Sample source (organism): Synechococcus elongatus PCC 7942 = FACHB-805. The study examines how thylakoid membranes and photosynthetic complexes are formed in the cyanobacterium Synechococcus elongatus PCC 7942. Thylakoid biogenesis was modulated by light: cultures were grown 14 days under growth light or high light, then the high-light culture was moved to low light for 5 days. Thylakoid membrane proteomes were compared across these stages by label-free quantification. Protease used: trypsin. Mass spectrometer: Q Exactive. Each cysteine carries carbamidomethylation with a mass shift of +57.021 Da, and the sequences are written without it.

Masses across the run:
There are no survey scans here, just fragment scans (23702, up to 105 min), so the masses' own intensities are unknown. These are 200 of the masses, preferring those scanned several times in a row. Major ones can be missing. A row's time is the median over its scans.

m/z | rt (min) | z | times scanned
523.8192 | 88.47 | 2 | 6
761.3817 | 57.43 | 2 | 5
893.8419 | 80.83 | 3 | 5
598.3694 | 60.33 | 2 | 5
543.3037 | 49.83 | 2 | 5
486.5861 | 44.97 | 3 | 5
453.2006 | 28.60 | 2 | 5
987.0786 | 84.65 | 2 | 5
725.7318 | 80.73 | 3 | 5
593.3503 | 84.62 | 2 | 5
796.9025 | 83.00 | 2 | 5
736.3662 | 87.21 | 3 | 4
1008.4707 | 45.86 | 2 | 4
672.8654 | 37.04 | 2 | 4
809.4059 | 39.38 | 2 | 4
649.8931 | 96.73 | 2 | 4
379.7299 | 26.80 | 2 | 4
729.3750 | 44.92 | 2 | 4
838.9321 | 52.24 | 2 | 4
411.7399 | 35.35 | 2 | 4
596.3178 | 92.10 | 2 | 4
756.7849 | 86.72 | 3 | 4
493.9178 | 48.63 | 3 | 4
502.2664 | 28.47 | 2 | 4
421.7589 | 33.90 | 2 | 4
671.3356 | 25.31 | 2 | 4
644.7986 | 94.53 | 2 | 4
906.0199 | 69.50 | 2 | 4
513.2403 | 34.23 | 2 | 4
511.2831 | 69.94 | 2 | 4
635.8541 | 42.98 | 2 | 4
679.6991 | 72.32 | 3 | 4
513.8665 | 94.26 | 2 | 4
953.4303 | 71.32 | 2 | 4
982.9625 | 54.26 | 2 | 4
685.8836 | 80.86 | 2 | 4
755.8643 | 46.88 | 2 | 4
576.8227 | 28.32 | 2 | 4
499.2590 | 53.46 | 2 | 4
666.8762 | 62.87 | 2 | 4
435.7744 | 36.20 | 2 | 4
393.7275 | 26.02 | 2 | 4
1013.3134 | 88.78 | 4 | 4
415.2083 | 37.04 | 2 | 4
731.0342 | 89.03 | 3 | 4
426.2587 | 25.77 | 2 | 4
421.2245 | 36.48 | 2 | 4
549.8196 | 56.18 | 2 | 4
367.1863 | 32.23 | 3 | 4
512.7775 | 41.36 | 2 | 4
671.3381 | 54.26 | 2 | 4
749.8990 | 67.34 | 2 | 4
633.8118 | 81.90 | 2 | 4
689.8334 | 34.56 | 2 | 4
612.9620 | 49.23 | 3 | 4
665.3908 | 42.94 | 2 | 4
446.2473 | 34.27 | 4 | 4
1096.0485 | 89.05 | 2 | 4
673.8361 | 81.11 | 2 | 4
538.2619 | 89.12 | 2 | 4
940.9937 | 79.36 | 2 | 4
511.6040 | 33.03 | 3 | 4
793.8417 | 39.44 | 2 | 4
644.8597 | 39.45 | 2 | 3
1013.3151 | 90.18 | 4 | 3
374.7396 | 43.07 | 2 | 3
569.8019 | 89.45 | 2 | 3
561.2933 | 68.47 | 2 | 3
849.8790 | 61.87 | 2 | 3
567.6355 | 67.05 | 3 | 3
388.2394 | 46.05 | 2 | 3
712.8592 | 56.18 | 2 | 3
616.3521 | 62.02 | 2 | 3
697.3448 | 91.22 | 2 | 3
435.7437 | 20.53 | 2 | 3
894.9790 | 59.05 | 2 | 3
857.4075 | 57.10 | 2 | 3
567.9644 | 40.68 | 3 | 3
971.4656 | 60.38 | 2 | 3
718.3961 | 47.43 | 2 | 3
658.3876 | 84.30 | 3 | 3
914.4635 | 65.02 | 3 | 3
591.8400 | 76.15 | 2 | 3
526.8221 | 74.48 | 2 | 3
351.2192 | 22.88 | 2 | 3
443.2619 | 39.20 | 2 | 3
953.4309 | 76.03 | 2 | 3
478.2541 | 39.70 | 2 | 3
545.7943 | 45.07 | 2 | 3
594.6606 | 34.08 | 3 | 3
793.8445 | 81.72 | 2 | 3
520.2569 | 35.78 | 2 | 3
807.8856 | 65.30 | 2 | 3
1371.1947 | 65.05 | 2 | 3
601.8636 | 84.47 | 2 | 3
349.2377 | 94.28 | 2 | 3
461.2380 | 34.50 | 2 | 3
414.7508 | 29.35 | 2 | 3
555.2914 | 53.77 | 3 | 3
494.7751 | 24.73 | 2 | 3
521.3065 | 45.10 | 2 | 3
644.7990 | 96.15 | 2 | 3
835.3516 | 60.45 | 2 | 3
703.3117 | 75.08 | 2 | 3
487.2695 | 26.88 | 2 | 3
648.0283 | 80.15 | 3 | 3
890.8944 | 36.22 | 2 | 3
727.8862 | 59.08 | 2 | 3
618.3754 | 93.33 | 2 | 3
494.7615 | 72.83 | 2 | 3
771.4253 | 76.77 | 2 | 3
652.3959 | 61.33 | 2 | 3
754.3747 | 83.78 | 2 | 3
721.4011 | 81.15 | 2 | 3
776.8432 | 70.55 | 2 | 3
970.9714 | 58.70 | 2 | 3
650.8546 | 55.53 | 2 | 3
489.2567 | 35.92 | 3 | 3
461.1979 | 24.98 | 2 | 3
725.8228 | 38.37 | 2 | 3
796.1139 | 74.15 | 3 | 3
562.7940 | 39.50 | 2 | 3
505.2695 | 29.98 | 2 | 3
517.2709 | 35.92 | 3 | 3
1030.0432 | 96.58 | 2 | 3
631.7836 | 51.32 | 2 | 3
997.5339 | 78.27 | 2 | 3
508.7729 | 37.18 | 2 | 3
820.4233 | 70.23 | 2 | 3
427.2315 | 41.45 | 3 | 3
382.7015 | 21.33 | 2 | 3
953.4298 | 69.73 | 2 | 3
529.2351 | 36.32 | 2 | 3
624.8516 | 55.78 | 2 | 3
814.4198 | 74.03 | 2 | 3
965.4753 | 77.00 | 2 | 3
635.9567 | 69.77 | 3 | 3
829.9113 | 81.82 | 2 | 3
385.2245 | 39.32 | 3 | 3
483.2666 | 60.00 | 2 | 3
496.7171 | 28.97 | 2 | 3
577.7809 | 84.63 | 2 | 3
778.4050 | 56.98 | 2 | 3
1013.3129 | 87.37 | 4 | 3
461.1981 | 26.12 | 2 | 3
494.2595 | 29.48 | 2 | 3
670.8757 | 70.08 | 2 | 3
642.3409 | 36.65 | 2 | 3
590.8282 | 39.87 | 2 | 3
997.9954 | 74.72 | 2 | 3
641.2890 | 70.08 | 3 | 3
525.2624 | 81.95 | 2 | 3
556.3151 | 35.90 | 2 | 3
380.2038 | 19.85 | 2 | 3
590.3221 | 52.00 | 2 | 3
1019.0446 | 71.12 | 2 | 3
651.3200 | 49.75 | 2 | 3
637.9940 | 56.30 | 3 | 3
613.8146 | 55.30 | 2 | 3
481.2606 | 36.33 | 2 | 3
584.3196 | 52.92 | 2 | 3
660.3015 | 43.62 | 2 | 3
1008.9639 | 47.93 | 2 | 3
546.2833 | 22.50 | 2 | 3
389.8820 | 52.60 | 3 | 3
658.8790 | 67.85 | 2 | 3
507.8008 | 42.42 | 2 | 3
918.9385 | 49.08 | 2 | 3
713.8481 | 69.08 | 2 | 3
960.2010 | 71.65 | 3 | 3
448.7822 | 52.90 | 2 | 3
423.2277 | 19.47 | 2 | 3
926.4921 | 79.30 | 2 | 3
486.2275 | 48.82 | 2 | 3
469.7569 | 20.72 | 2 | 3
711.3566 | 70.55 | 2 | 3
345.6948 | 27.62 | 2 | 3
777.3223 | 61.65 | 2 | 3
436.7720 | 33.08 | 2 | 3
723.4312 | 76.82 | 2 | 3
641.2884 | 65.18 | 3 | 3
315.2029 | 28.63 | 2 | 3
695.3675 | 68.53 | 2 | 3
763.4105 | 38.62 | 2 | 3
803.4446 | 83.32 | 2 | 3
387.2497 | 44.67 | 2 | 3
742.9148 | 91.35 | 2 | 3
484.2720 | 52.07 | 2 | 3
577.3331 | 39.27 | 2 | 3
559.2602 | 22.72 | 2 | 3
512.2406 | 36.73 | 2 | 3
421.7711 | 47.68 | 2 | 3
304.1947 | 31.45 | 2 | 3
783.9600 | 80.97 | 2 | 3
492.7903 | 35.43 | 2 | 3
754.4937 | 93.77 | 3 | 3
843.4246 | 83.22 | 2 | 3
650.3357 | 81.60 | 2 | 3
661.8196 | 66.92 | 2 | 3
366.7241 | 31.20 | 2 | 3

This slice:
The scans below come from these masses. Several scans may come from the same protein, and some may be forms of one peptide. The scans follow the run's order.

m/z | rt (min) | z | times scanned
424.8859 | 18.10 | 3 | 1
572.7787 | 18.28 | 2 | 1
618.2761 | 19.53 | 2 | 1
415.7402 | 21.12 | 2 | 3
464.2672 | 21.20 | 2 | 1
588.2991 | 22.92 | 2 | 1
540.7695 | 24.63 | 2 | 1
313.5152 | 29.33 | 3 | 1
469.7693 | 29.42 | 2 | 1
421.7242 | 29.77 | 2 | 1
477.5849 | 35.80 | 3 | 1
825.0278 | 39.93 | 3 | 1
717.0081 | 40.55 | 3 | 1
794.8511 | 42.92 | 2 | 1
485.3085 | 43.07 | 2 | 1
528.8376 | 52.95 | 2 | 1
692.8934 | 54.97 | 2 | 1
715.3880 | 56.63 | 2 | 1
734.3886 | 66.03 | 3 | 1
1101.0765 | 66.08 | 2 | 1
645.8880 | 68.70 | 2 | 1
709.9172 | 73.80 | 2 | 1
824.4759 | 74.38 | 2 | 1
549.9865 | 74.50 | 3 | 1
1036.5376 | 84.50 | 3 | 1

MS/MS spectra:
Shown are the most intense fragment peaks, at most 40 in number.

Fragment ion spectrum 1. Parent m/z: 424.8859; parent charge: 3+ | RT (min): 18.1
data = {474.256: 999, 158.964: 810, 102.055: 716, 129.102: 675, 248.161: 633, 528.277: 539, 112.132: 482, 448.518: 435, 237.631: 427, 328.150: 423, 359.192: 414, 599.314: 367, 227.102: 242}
Candidate: KQEAAAAEPETK
Confidence: 90%
Source protein: Thioredoxin reductase (Synpcc7942_0623, Q31QL4)
Peak identities: 248.161 -> y2+ +TK | 474.256 -> y4+ +PE | 237.631 -> y4++ | 528.277 -> b5+ | 599.314 -> b6+ +A | 129.102 -> y1-H2O+ | 359.192 -> y3-H2O+ | 227.102 -> internal EP | 328.150 -> internal PET | 102.055 -> imm(E)

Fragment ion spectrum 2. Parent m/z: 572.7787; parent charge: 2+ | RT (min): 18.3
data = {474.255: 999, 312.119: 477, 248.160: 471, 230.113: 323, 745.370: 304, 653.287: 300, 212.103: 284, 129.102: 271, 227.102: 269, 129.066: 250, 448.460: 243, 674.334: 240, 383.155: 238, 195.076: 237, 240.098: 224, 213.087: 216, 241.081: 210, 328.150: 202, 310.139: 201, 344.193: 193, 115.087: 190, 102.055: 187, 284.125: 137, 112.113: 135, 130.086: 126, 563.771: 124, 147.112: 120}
Candidate: QEAAAAEPETK
Confidence: 95%
Source protein: Thioredoxin reductase (Synpcc7942_0623, Q31QL4)
Peak identities: 147.112 -> y1+ +K | 248.160 -> y2+ +T | 474.255 -> y4+ +PE | 674.334 -> y6+ +AE | 745.370 -> y7+ +A | 129.102 -> y1-H2O+ | 130.086 -> y1-NH3+ | 240.098 -> b2-H2O+ | 241.081 -> b2-NH3+ | 312.119 -> b3-NH3+ | 383.155 -> b4-NH3+ | 653.287 -> b7-H2O+ | 230.113 -> a2+ | 563.771 -> precursor-H2O++ | 227.102 -> internal EP | 310.139 -> internal PET-H2O | 328.150 -> internal PET | 102.055 -> imm(E)

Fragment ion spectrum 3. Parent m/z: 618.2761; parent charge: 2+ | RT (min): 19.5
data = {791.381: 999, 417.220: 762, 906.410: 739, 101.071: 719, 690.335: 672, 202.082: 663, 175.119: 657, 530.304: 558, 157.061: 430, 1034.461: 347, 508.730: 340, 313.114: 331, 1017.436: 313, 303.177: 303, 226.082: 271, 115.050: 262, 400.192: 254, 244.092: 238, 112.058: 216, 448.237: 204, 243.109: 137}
Candidate: SNQDTCLNQR
Confidence: 99%
Source protein: DNA-directed RNA polymerase subunit beta (rpoB, Q31N17)
Peak identities: 175.119 -> y1+ +R | 303.177 -> y2+ +Q | 417.220 -> y3+ +N | 530.304 -> y4+ +L | 690.335 -> y5+ +C | 791.381 -> y6+ +T | 906.410 -> y7+ +D | 1034.461 -> y8+ +Q | 202.082 -> b2+ +SN | 400.192 -> y3-NH3+ | 1017.436 -> y8-NH3+ | 508.730 -> y8-H2O++ | 313.114 -> b3-NH3+ | 243.109 -> internal NQ | 244.092 -> internal QD | 101.071 -> imm(Q)

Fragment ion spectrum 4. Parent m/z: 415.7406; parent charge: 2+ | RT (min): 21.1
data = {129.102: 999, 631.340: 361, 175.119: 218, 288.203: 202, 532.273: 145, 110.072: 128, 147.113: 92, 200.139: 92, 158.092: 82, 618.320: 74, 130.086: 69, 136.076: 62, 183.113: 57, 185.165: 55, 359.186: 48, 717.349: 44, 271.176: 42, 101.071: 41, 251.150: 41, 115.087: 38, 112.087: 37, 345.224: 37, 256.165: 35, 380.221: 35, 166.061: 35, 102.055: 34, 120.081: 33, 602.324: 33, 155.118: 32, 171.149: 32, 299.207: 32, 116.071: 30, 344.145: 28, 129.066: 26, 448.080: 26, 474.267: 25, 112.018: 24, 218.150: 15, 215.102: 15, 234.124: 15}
Candidate: AKVDEIR
Confidence: 85%
Next best: other - 15%
Source protein: Thioredoxin reductase (Synpcc7942_0623, Q31QL4)
Peak identities: 175.119 -> y1+ +R | 288.203 -> y2+ +I | 532.273 -> y4+ +DE | 631.340 -> y5+ +V | 380.221 -> y6++ +K | 200.139 -> b2+ +AK | 299.207 -> b3+ +V | 158.092 -> y1-NH3+ | 271.176 -> y2-NH3+ | 183.113 -> b2-NH3+ | 344.145 -> internal VDE | 102.055 -> imm(E) | 112.087 -> imm(R-NH3)

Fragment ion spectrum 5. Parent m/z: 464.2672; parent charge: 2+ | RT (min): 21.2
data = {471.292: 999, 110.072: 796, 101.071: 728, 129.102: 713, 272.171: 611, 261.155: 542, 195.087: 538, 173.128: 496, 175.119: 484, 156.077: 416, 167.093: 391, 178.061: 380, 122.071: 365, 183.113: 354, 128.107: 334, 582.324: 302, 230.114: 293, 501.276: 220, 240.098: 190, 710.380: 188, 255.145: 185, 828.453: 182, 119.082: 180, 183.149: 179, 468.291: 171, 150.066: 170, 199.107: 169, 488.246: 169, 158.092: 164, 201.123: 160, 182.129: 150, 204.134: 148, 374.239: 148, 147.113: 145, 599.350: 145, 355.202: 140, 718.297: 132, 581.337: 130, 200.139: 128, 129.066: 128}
Candidate: VTQQPLGGK
Confidence: 99%
Source protein: DNA-directed RNA polymerase subunit beta (rpoB, Q31N17)
Peak identities: 147.113 -> y1+ +K | 204.134 -> y2+ +G | 261.155 -> y3+ +G | 374.239 -> y4+ +L | 471.292 -> y5+ +P | 599.350 -> y6+ +Q | 828.453 -> y8+ +TQ | 201.123 -> b2+ +VT | 129.102 -> y1-H2O+ | 582.324 -> y6-NH3+ | 710.380 -> y7-NH3+ | 183.113 -> b2-H2O+ | 173.128 -> a2+ | 101.071 -> imm(Q)

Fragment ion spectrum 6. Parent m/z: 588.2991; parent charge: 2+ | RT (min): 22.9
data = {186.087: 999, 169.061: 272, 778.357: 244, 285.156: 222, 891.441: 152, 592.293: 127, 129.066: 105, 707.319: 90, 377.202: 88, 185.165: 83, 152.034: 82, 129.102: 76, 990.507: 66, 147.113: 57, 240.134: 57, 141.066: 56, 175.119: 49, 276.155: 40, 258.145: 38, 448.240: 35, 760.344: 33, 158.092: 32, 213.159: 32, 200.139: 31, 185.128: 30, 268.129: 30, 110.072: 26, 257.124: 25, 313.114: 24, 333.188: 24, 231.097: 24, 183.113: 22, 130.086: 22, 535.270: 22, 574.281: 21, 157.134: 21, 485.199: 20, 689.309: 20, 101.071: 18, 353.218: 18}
Candidate: GQVIADGSATEK
Confidence: 99%
Source protein: DNA-directed RNA polymerase subunit beta (rpoB, Q31N17)
Peak identities: 147.113 -> y1+ +K | 276.155 -> y2+ +E | 377.202 -> y3+ +T | 448.240 -> y4+ +A | 535.270 -> y5+ +S | 592.293 -> y6+ +G | 707.319 -> y7+ +D | 778.357 -> y8+ +A | 891.441 -> y9+ +I | 990.507 -> y10+ +V | 186.087 -> b2+ +GQ | 285.156 -> b3+ +V | 129.102 -> y1-H2O+ | 130.086 -> y1-NH3+ | 258.145 -> y2-H2O+ | 574.281 -> y6-H2O+ | 689.309 -> y7-H2O+ | 760.344 -> y8-H2O+ | 169.061 -> b2-NH3+ | 268.129 -> b3-NH3+ | 158.092 -> a2+ | 157.134 -> internal IA-CO | 185.128 -> internal IA | 185.165 -> internal VI-CO | 213.159 -> internal VI | 231.097 -> internal TE | 101.071 -> imm(Q)

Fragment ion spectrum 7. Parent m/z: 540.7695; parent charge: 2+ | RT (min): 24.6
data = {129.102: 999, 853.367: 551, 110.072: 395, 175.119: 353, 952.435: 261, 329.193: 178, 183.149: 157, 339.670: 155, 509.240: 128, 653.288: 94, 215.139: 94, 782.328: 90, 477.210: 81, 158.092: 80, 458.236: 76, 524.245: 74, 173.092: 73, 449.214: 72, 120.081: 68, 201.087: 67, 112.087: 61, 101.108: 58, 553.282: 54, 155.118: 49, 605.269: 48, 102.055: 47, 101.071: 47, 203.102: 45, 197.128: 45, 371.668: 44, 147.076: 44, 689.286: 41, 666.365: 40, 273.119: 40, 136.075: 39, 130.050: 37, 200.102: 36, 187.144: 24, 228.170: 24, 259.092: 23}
Candidate: KVAEEFSDR
Confidence: 99%
Source protein: Thioredoxin reductase (Synpcc7942_0623, Q31QL4)
Peak identities: 175.119 -> y1+ +R | 524.245 -> y4+ +FSD | 653.288 -> y5+ +E | 782.328 -> y6+ +E | 853.367 -> y7+ +A | 952.435 -> y8+ +V | 228.170 -> b2+ +KV | 158.092 -> y1-NH3+ | 273.119 -> y2-NH3+ | 101.108 -> a1+ | 102.055 -> imm(E) | 112.087 -> imm(R-NH3) | 120.081 -> imm(F)

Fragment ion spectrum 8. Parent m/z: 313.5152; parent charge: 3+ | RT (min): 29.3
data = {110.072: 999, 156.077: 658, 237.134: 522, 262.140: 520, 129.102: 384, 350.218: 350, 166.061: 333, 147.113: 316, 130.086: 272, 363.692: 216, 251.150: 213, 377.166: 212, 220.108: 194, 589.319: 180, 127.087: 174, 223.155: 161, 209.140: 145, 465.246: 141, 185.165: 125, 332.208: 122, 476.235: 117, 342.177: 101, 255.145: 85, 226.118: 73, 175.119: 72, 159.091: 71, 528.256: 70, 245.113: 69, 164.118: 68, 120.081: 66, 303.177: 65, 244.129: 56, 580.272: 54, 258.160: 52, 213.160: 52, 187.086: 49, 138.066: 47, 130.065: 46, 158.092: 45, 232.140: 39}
Candidate: LVHLVDDK
Confidence: 99%
Source protein: DNA-directed RNA polymerase subunit beta (rpoB, Q31N17)
Peak identities: 147.113 -> y1+ +K | 262.140 -> y2+ +D | 377.166 -> y3+ +D | 476.235 -> y4+ +V | 589.319 -> y5+ +L | 363.692 -> y6++ +H | 213.160 -> b2+ +LV | 350.218 -> b3+ +H | 129.102 -> y1-H2O+ | 130.086 -> y1-NH3+ | 244.129 -> y2-H2O+ | 245.113 -> y2-NH3+ | 332.208 -> b3-H2O+ | 185.165 -> a2+ | 209.140 -> internal VH-CO | 223.155 -> internal HL-CO | 237.134 -> internal VH | 251.150 -> internal HL | 465.246 -> internal HLVD | 110.072 -> imm(H)

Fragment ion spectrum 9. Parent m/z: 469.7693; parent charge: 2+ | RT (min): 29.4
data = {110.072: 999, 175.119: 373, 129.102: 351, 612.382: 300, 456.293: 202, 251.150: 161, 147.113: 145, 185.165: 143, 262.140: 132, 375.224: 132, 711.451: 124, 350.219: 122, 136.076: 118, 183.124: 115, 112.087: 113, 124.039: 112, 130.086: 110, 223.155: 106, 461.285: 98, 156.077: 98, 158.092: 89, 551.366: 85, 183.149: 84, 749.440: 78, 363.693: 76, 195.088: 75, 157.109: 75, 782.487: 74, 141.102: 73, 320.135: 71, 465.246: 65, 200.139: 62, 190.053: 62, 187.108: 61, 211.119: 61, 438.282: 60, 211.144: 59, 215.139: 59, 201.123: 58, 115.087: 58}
Same neutral mass as scan 8, in a different charge state and at about the same time. Recurring here: scan 8's b3+, y1+, y2+ and y6++.
Candidate: LVHLVDDK
Confidence: 95%
Source protein: DNA-directed RNA polymerase subunit beta (rpoB, Q31N17)
Peak identities: 147.113 -> y1+ +K | 262.140 -> y2+ +D | 363.693 -> y6++ | 350.219 -> b3+ +LVH | 129.102 -> y1-H2O+ | 130.086 -> y1-NH3+ | 185.165 -> a2+ | 465.246 -> internal HLVD | 110.072 -> imm(H)

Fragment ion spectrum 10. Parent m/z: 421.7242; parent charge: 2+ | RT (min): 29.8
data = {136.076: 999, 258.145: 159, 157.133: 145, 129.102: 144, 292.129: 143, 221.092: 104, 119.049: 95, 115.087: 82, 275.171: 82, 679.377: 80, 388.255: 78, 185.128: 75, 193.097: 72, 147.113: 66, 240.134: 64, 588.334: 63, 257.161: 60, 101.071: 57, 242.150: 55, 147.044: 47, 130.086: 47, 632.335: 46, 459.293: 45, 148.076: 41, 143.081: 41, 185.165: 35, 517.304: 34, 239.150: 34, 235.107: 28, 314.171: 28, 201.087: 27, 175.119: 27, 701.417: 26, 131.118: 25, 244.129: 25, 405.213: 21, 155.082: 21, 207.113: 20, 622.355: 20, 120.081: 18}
Candidate: YGYALQK
Confidence: 99%
Source protein: DNA-directed RNA polymerase subunit beta (rpoB, Q31N17)
Peak identities: 147.113 -> y1+ +K | 275.171 -> y2+ +Q | 388.255 -> y3+ +L | 459.293 -> y4+ +A | 622.355 -> y5+ +Y | 679.377 -> y6+ +G | 221.092 -> b2+ +YG | 129.102 -> y1-H2O+ | 130.086 -> y1-NH3+ | 257.161 -> y2-H2O+ | 258.145 -> y2-NH3+ | 193.097 -> a2+ | 157.133 -> internal AL-CO | 185.128 -> internal AL | 207.113 -> internal YA-CO | 235.107 -> internal YA | 242.150 -> internal LQ | 292.129 -> internal GYA | 405.213 -> internal GYAL | 101.071 -> imm(Q) | 136.076 -> imm(Y)

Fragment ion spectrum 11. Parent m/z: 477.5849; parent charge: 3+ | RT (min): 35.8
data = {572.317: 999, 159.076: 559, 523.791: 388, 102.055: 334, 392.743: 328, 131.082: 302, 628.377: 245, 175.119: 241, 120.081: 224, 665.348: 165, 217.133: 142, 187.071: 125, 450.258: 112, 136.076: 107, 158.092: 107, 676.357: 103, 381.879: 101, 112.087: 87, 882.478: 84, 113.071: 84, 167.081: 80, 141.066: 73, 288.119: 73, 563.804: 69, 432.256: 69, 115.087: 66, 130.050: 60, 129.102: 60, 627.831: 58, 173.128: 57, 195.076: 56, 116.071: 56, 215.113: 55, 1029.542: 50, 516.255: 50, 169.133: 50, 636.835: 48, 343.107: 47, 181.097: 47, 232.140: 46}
Candidate: TGEPFDRPVTVGR
Confidence: 99%
Source protein: DNA-directed RNA polymerase subunit beta (rpoB, Q31N17)
Peak identities: 175.119 -> y1+ +R | 232.140 -> y2+ +G | 432.256 -> y4+ +TV | 628.377 -> y6+ +PV | 392.743 -> y7++ +R | 450.258 -> y8++ +D | 523.791 -> y9++ +F | 572.317 -> y10++ +P | 381.879 -> y10+++ | 636.835 -> y11++ +E | 665.348 -> y12++ +G | 159.076 -> b2+ +TG | 288.119 -> b3+ +E | 158.092 -> y1-NH3+ | 215.113 -> y2-NH3+ | 882.478 -> y8-NH3+ | 1029.542 -> y9-NH3+ | 563.804 -> y10-NH3++ | 627.831 -> y11-H2O++ | 141.066 -> b2-H2O+ | 131.082 -> a2+ | 187.071 -> internal GE | 516.255 -> internal PFDR | 102.055 -> imm(E) | 112.087 -> imm(R-NH3) | 120.081 -> imm(F)

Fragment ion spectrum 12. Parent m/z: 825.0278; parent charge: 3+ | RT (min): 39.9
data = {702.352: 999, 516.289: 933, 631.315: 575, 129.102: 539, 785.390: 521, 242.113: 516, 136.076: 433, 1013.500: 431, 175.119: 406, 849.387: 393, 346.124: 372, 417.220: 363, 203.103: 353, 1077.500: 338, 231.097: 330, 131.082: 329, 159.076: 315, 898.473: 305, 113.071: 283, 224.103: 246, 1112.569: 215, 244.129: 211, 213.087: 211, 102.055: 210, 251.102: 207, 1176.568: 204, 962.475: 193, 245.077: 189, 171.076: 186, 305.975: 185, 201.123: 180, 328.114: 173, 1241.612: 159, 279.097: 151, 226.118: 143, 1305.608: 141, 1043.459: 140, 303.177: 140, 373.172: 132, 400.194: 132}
Candidate: ASTEDYEEDKEVDLM[Oxidation]ADVNQR
Confidence: 99%
Source protein: DNA-directed RNA polymerase subunit beta (rpoB, Q31N17)
Peak identities: 175.119 -> y1+ +R | 303.177 -> y2+ +Q | 417.220 -> y3+ +N | 516.289 -> y4+ +V | 631.315 -> y5+ +D | 702.352 -> y6+ +A | 849.387 -> y7+ +M[Oxidation] | 962.475 -> y8+ +L | 1077.500 -> y9+ +D | 1176.568 -> y10+ +V | 1305.608 -> y11+ +E | 159.076 -> b2+ +AS | 400.194 -> y3-NH3+ | 785.390 -> y7-CH4SO+ | 898.473 -> y8-CH4SO+ | 1013.500 -> y9-CH4SO+ | 1112.569 -> y10-CH4SO+ | 1241.612 -> y11-CH4SO+ | 242.113 -> b3-H2O+ | 131.082 -> a2+ | 203.103 -> internal TE-CO | 213.087 -> internal TE-H2O | 231.097 -> internal TE | 244.129 -> internal DK | 245.077 -> internal ED | 251.102 -> internal DY-CO | 279.097 -> internal DY | 328.114 -> internal TED-H2O | 346.124 -> internal TED | 373.172 -> internal EDK | 102.055 -> imm(E) | 136.076 -> imm(Y)

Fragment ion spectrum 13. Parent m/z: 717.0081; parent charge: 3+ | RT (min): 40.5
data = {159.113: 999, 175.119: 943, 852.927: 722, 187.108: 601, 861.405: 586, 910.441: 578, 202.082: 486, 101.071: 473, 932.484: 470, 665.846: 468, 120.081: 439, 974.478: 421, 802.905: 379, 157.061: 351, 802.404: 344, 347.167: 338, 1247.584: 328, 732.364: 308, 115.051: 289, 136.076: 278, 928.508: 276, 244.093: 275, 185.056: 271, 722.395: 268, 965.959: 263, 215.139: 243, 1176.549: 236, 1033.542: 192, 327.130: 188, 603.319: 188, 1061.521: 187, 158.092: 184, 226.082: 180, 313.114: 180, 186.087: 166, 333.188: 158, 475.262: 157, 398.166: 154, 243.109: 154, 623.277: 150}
Candidate: SNQDTCLNQRPIVFEGDR
Confidence: 99%
Source protein: DNA-directed RNA polymerase subunit beta (rpoB, Q31N17)
Peak identities: 175.119 -> y1+ +R | 347.167 -> y3+ +GD | 623.277 -> y5+ +FE | 932.484 -> y8+ +PIV | 665.846 -> y11++ +NQR | 722.395 -> y12++ +L | 802.404 -> y13++ +C | 852.927 -> y14++ +T | 910.441 -> y15++ +D | 974.478 -> y16++ +Q | 202.082 -> b2+ +SN | 158.092 -> y1-NH3+ | 965.959 -> y16-NH3++ | 185.056 -> b2-NH3+ | 313.114 -> b3-NH3+ | 243.109 -> internal NQ | 244.093 -> internal QD | 101.071 -> imm(Q) | 120.081 -> imm(F) | 802.905 -> y13++ M+1

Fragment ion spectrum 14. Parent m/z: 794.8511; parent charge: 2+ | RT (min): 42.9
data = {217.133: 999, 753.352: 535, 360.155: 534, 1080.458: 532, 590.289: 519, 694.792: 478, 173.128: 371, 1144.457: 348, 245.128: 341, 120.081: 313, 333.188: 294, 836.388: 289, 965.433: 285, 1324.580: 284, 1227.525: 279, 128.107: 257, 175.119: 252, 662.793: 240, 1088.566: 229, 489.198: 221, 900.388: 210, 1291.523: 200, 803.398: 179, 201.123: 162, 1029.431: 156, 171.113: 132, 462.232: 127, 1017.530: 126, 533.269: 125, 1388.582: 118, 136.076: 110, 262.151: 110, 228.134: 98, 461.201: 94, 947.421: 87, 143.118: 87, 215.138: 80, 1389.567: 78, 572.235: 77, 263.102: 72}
Candidate: VTPFDEM[Oxidation]YGAEASR
Confidence: 99%
Source protein: DNA-directed RNA polymerase subunit beta (rpoB, Q31N17)
Peak identities: 175.119 -> y1+ +R | 262.151 -> y2+ +S | 333.188 -> y3+ +A | 462.232 -> y4+ +E | 533.269 -> y5+ +A | 590.289 -> y6+ +G | 753.352 -> y7+ +Y | 900.388 -> y8+ +M[Oxidation] | 1029.431 -> y9+ +E | 1144.457 -> y10+ +D | 1291.523 -> y11+ +F | 1388.582 -> y12+ +P | 694.792 -> y12++ | 201.123 -> b2+ +VT | 836.388 -> y8-CH4SO+ | 965.433 -> y9-CH4SO+ | 1080.458 -> y10-CH4SO+ | 1227.525 -> y11-CH4SO+ | 1324.580 -> y12-CH4SO+ | 662.793 -> y12-CH4SO++ | 173.128 -> a2+ | 217.133 -> internal PF-CO | 245.128 -> internal PF | 263.102 -> internal FD | 360.155 -> internal PFD | 461.201 -> internal TPFD | 489.198 -> internal PFDE | 120.081 -> imm(F) | 136.076 -> imm(Y)

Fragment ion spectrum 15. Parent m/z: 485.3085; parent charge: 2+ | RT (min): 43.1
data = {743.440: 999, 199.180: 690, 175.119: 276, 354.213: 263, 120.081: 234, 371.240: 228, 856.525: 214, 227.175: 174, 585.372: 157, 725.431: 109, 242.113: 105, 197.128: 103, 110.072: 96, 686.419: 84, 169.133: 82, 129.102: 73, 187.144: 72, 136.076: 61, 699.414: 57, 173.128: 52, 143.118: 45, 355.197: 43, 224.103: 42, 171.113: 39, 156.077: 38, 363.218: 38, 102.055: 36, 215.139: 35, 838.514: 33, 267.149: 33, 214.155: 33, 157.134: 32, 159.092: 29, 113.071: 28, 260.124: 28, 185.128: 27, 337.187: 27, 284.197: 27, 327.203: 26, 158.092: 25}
Candidate: ILGTTIPVR
Confidence: 99%
Source protein: DNA-directed RNA polymerase subunit beta (rpoB, Q31N17)
Peak identities: 175.119 -> y1+ +R | 371.240 -> y3+ +PV | 585.372 -> y5+ +TI | 686.419 -> y6+ +T | 743.440 -> y7+ +G | 856.525 -> y8+ +L | 227.175 -> b2+ +IL | 284.197 -> b3+ +G | 158.092 -> y1-NH3+ | 354.213 -> y3-NH3+ | 725.431 -> y7-H2O+ | 363.218 -> y7-H2O++ | 838.514 -> y8-H2O+ | 199.180 -> a2+ | 143.118 -> internal LG-CO | 169.133 -> internal PV-CO | 171.113 -> internal LG | 187.144 -> internal TI-CO | 197.128 -> internal PV | 215.139 -> internal TI | 242.113 -> internal GTT-H2O | 260.124 -> internal GTT

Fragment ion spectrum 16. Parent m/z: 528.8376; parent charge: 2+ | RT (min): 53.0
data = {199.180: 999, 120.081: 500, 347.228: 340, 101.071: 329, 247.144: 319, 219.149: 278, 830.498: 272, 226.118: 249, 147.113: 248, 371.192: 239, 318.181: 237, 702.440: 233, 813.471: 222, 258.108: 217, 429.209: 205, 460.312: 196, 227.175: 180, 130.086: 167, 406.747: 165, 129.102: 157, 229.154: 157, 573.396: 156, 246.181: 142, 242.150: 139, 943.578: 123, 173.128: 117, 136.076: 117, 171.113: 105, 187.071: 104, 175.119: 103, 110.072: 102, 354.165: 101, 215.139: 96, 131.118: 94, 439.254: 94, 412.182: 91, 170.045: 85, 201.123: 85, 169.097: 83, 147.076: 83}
Candidate: ILQELLTVK
Confidence: 99%
Source protein: DNA-directed RNA polymerase subunit beta (rpoB, Q31N17)
Peak identities: 147.113 -> y1+ +K | 246.181 -> y2+ +V | 347.228 -> y3+ +T | 460.312 -> y4+ +L | 573.396 -> y5+ +L | 702.440 -> y6+ +E | 830.498 -> y7+ +Q | 943.578 -> y8+ +L | 227.175 -> b2+ +IL | 129.102 -> y1-H2O+ | 130.086 -> y1-NH3+ | 229.154 -> y2-NH3+ | 813.471 -> y7-NH3+ | 406.747 -> y7-H2O++ | 199.180 -> a2+ | 173.128 -> internal TV-CO | 201.123 -> internal TV | 215.139 -> internal LT | 242.150 -> internal LQ | 258.108 -> internal QE | 371.192 -> internal LQE | 101.071 -> imm(Q)

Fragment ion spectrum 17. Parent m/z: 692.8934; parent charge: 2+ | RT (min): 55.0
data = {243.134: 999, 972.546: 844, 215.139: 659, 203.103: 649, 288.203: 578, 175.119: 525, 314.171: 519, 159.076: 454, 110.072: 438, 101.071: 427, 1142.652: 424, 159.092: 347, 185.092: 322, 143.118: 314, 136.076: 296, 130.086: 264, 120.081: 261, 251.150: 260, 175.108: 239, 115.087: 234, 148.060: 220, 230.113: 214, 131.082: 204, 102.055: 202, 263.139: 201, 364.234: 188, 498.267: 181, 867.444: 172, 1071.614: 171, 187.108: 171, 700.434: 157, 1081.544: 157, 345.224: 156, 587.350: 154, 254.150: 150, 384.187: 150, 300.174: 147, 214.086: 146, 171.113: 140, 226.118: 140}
Candidate: IEAVGNTLLEAVR
Confidence: 99%
Source protein: Thioredoxin reductase (Synpcc7942_0623, Q31QL4)
Peak identities: 175.119 -> y1+ +R | 345.224 -> y3+ +AV | 587.350 -> y5+ +LE | 700.434 -> y6+ +L | 972.546 -> y9+ +GNT | 1071.614 -> y10+ +V | 1142.652 -> y11+ +A | 243.134 -> b2+ +IE | 314.171 -> b3+ +A | 215.139 -> a2+ | 102.055 -> imm(E)

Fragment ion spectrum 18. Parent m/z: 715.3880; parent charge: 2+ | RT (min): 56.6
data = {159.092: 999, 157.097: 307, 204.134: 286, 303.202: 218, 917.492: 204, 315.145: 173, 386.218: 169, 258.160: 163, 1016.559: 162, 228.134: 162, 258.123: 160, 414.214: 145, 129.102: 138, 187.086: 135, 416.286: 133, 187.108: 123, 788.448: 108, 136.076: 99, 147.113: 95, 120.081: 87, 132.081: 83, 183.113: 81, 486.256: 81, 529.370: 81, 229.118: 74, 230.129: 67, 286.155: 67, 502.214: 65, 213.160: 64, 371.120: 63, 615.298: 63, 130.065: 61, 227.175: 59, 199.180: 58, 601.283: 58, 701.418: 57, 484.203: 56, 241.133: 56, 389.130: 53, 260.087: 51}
Candidate: VGAWVESGDILVGK
Confidence: 99%
Source protein: DNA-directed RNA polymerase subunit beta (rpoB, Q31N17)
Peak identities: 147.113 -> y1+ +K | 204.134 -> y2+ +G | 303.202 -> y3+ +V | 416.286 -> y4+ +L | 529.370 -> y5+ +I | 701.418 -> y7+ +GD | 788.448 -> y8+ +S | 917.492 -> y9+ +E | 1016.559 -> y10+ +V | 157.097 -> b2+ +VG | 228.134 -> b3+ +A | 414.214 -> b4+ +W | 187.108 -> y2-NH3+ | 386.218 -> y8-NH3++ | 129.102 -> a2+ | 199.180 -> internal IL-CO | 213.160 -> internal LV | 227.175 -> internal IL | 229.118 -> internal VE | 230.129 -> internal AW-CO | 258.123 -> internal AW | 258.160 -> internal WV-CO | 260.087 -> internal SGD | 286.155 -> internal WV | 315.145 -> internal GAW | 389.130 -> internal ESGD | 159.092 -> imm(W)

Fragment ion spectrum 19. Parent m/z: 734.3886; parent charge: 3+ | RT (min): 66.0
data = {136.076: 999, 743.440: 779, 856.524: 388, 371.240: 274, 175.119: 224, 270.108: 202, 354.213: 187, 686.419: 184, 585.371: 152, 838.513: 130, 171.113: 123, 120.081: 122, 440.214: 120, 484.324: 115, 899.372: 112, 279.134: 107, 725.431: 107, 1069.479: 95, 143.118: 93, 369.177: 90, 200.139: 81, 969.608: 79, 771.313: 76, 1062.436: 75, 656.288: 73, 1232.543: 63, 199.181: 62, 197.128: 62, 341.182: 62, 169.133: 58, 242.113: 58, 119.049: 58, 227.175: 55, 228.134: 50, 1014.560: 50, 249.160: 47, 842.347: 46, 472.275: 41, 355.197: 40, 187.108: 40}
Against scan 15, this peptide measures about 1231.54 Da heavier. Shared peaks include that scan's y1+, y3+, y5+, y6+, y7+ and y8+.
Candidate: VAPGDVATDDAGYILGTTIPVR
Confidence: 99%
Source protein: DNA-directed RNA polymerase subunit beta (rpoB, Q31N17)
Peak identities: 175.119 -> y1+ +R | 371.240 -> y3+ +PV | 484.324 -> y4+ +I | 585.371 -> y5+ +T | 686.419 -> y6+ +T | 743.440 -> y7+ +G | 856.524 -> y8+ +L | 969.608 -> y9+ +I | 171.113 -> b2+ +VA | 440.214 -> b5+ +PGD | 1069.479 -> b12+ | 1232.543 -> b13+ +Y | 354.213 -> y3-NH3+ | 725.431 -> y7-H2O+ | 838.513 -> y8-H2O+ | 143.118 -> a2+ | 169.133 -> internal PV-CO | 197.128 -> internal PV | 199.181 -> internal IL-CO | 227.175 -> internal IL | 270.108 -> internal PGD | 369.177 -> internal PGDV | 136.076 -> imm(Y)

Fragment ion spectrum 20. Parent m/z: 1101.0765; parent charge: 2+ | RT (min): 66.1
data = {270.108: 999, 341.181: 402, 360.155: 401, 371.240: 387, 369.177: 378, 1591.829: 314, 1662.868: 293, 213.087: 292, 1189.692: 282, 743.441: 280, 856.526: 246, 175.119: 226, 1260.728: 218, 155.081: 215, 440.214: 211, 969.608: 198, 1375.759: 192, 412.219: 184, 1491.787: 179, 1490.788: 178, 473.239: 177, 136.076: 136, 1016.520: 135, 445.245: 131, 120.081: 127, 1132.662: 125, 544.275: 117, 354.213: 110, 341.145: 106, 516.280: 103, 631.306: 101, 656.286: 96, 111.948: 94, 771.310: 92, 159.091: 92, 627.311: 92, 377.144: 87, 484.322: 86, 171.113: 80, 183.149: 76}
Same neutral mass as scan 19, in a different charge state and at about the same time. Recurring here: that scan's b2+, b5+, y1+, y3+, y4+, y7+, y8+ and y9+.
Candidate: VAPGDVATDDAGYILGTTIPVR
Confidence: 99%
Source protein: DNA-directed RNA polymerase subunit beta (rpoB, Q31N17)
Peak identities: 175.119 -> y1+ +R | 371.240 -> y3+ +PV | 484.322 -> y4+ +I | 743.441 -> y7+ +GTT | 856.526 -> y8+ +L | 969.608 -> y9+ +I | 1132.662 -> y10+ +Y | 1189.692 -> y11+ +G | 1260.728 -> y12+ +A | 1375.759 -> y13+ +D | 1490.788 -> y14+ +D | 1591.829 -> y15+ +T | 1662.868 -> y16+ +A | 171.113 -> b2+ +VA | 440.214 -> b5+ +PGD | 354.213 -> y3-NH3+ | 412.219 -> a5+ | 155.081 -> internal PG | 270.108 -> internal PGD | 341.145 -> internal APGD | 369.177 -> internal PGDV | 136.076 -> imm(Y) | 1491.787 -> y14+ M+1

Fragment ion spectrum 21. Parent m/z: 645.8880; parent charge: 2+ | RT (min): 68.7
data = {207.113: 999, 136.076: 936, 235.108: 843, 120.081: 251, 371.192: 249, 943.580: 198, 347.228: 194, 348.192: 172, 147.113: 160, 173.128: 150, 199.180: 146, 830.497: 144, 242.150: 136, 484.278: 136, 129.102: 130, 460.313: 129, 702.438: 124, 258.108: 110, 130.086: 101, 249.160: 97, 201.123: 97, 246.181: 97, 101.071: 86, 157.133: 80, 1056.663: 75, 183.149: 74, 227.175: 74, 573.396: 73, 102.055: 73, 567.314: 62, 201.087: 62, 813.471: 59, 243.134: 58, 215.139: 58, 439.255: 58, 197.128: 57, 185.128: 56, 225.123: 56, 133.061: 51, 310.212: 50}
Against scan 16, the neutral mass is about 234.10 Da heavier. The peaks in common include that scan's y1+, y2+, y3+, y4+, y5+, y6+, y7+ and y8+.
Candidate: AYILQELLTVK
Confidence: 99%
Source protein: DNA-directed RNA polymerase subunit beta (rpoB, Q31N17)
Peak identities: 147.113 -> y1+ +K | 246.181 -> y2+ +V | 347.228 -> y3+ +T | 460.313 -> y4+ +L | 573.396 -> y5+ +L | 702.438 -> y6+ +E | 830.497 -> y7+ +Q | 943.580 -> y8+ +L | 1056.663 -> y9+ +I | 235.108 -> b2+ +AY | 348.192 -> b3+ +I | 129.102 -> y1-H2O+ | 130.086 -> y1-NH3+ | 813.471 -> y7-NH3+ | 207.113 -> a2+ | 173.128 -> internal TV-CO | 197.128 -> internal LT-H2O | 199.180 -> internal IL-CO | 201.123 -> internal TV | 215.139 -> internal LT | 225.123 -> internal EL-H2O | 227.175 -> internal IL | 242.150 -> internal LQ | 243.134 -> internal EL | 258.108 -> internal QE | 371.192 -> internal LQE | 484.278 -> internal ILQE | 101.071 -> imm(Q) | 102.055 -> imm(E) | 136.076 -> imm(Y)

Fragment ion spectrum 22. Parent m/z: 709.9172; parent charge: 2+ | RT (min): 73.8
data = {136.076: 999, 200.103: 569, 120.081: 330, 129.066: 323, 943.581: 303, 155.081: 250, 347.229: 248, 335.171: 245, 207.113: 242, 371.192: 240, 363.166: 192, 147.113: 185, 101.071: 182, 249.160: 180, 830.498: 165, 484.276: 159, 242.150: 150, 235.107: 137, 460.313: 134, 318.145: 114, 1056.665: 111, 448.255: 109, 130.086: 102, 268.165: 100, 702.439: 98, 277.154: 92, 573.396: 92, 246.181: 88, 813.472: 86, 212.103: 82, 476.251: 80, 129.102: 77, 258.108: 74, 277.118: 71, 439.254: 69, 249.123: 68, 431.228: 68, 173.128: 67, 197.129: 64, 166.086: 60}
Compared with scan 21, this peptide measures about 128.06 Da heavier. The peaks in common include that scan's y2+, y3+, y4+, y5+, y6+, y7+, y8+ and y9+. Moved by the same mass: that scan's b2+ to 363.166 (b4+ here), b3+ to 476.251 (b5+ here).
Candidate: GAAYILQELLTVK
Confidence: 99%
Source protein: DNA-directed RNA polymerase subunit beta (rpoB, Q31N17)
Peak identities: 147.113 -> y1+ +K | 246.181 -> y2+ +V | 347.229 -> y3+ +T | 460.313 -> y4+ +L | 573.396 -> y5+ +L | 702.439 -> y6+ +E | 830.498 -> y7+ +Q | 943.581 -> y8+ +L | 1056.665 -> y9+ +I | 129.066 -> b2+ +GA | 200.103 -> b3+ +A | 363.166 -> b4+ +Y | 476.251 -> b5+ +I | 129.102 -> y1-H2O+ | 130.086 -> y1-NH3+ | 813.472 -> y7-NH3+ | 101.071 -> a2+ | 335.171 -> a4+ | 448.255 -> a5+ | 207.113 -> internal AY-CO | 235.107 -> internal AY | 242.150 -> internal LQ | 249.160 -> internal YI-CO | 258.108 -> internal QE | 277.154 -> internal YI | 371.192 -> internal LQE | 484.276 -> internal ILQE | 136.076 -> imm(Y)

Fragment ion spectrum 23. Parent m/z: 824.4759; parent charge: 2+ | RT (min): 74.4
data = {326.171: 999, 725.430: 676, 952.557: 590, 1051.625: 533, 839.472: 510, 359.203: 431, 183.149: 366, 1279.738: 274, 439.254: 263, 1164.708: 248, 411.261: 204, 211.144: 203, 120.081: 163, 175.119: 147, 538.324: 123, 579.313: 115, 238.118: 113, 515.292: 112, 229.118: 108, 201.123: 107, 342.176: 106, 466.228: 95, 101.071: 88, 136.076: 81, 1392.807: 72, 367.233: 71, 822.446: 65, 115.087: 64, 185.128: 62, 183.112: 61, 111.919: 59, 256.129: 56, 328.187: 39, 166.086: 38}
Candidate: GTPLDIVLNPLGVPSR
Confidence: 99%
Source protein: DNA-directed RNA polymerase subunit beta (rpoB, Q31N17)
Peak identities: 175.119 -> y1+ +R | 359.203 -> y3+ +PS | 515.292 -> y5+ +GV | 725.430 -> y7+ +PL | 839.472 -> y8+ +N | 952.557 -> y9+ +L | 1051.625 -> y10+ +V | 1164.708 -> y11+ +I | 1279.738 -> y12+ +D | 1392.807 -> y13+ +L | 256.129 -> b3+ +GTP | 342.176 -> y3-NH3+ | 822.446 -> y8-NH3+ | 238.118 -> b3-H2O+ | 466.228 -> b5-H2O+ | 579.313 -> b6-H2O+ | 183.149 -> internal PL-CO | 201.123 -> internal LD-CO | 211.144 -> internal PL | 229.118 -> internal LD | 326.171 -> internal PLD | 328.187 -> internal DIV | 367.233 -> internal PLGV | 439.254 -> internal PLDI | 538.324 -> internal PLDIV

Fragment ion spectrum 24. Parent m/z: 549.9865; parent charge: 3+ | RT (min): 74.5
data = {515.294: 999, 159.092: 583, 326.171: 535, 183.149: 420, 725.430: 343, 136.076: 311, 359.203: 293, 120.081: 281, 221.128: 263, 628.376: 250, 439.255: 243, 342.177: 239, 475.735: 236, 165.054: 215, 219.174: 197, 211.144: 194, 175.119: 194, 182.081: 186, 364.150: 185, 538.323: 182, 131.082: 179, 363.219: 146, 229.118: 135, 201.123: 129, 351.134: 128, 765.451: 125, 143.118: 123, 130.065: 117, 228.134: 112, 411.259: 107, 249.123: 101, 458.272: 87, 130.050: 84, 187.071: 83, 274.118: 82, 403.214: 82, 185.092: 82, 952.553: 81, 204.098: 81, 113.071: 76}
Same neutral mass as scan 23, in a different charge state and at about the same time. Recurring here: scan 23's y1+, y3+, y5+, y7+ and y9+.
Candidate: GTPLDIVLNPLGVPSR
Confidence: 90%
Source protein: DNA-directed RNA polymerase subunit beta (rpoB, Q31N17)
Peak identities: 175.119 -> y1+ +R | 359.203 -> y3+ +PS | 458.272 -> y4+ +V | 515.294 -> y5+ +G | 628.376 -> y6+ +L | 725.430 -> y7+ +P | 363.219 -> y7++ | 952.553 -> y9+ +LN | 342.177 -> y3-NH3+ | 221.128 -> y4-NH3++ | 131.082 -> a2+ | 228.134 -> a3+ | 326.171 -> internal PLD | 439.255 -> internal PLDI | 538.323 -> internal PLDIV

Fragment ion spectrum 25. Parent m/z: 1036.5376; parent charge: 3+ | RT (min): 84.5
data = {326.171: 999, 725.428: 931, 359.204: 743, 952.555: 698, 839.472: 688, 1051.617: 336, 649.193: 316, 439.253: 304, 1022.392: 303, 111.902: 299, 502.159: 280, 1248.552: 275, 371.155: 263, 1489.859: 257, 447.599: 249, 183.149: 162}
Against scan 24, the neutral mass is about 1459.65 Da heavier. Recurring here: that scan's y3+, y7+ and y9+.
Candidate: ILPCEDM[Oxidation]PYLPDGTPLDIVLNPLGVPSR
Confidence: 90%
Source protein: DNA-directed RNA polymerase subunit beta (rpoB, Q31N17)
Peak identities: 359.204 -> y3+ +PSR | 725.428 -> y7+ | 839.472 -> y8+ +N | 952.555 -> y9+ +L | 1051.617 -> y10+ +V | 1489.859 -> y14+ | 1248.552 -> b10+ | 326.171 -> internal LPD | 371.155 -> internal PDGT | 439.253 -> internal PLDI | 502.159 -> internal PCED | 649.193 -> internal PCEDM[Oxidation]

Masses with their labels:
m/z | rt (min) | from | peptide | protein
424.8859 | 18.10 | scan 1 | KQEAAAAEPETK | Thioredoxin reductase (Q31QL4)
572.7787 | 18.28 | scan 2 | QEAAAAEPETK | Thioredoxin reductase (Q31QL4)
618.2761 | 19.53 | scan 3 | SNQDTCLNQR | rpoB
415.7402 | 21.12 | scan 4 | AKVDEIR | Thioredoxin reductase (Q31QL4)
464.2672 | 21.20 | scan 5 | VTQQPLGGK | rpoB
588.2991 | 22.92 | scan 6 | GQVIADGSATEK | rpoB
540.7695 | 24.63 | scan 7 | KVAEEFSDR | Thioredoxin reductase (Q31QL4)
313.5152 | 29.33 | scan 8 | LVHLVDDK | rpoB
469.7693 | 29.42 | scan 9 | LVHLVDDK | rpoB
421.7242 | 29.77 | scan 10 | YGYALQK | rpoB
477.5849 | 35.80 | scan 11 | TGEPFDRPVTVGR | rpoB
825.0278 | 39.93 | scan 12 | ASTEDYEEDKEVDLM[Oxidation]ADVNQR | rpoB
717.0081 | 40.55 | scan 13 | SNQDTCLNQRPIVFEGDR | rpoB
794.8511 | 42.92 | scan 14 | VTPFDEM[Oxidation]YGAEASR | rpoB
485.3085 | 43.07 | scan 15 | ILGTTIPVR | rpoB
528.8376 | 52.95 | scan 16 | ILQELLTVK | rpoB
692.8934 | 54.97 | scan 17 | IEAVGNTLLEAVR | Thioredoxin reductase (Q31QL4)
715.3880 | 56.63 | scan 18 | VGAWVESGDILVGK | rpoB
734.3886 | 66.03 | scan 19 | VAPGDVATDDAGYILGTTIPVR | rpoB
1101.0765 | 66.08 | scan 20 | VAPGDVATDDAGYILGTTIPVR | rpoB
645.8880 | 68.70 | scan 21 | AYILQELLTVK | rpoB
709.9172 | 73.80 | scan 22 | GAAYILQELLTVK | rpoB
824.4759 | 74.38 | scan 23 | GTPLDIVLNPLGVPSR | rpoB
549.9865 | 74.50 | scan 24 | GTPLDIVLNPLGVPSR | rpoB
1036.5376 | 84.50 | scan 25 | ILPCEDM[Oxidation]PYLPDGTPLDIVLNPLGVPSR | rpoB

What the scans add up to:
- Scans 1, 2, 4, 7 and 17: 5 peptides of Thioredoxin reductase (Synpcc7942_0623, Q31QL4). These scans cover residues 210-222, 320-331, 391-399 and 432-438 of its 459 residues.
- Scans 3, 5, 6, 8, 9, 10, 11, 12, 13, 14, 15, 16, 18, 19, 20, 21, 22, 23, 24 and 25: 17 peptides of DNA-directed RNA polymerase subunit beta (rpoB, Q31N17). These scans cover residues 479-500, 605-611, 615-632, 636-647, 729-742, 835-862, 886-899, 934-946, 952-959, 971-979, 999-1011 and 1059-1079 of its 1100 residues.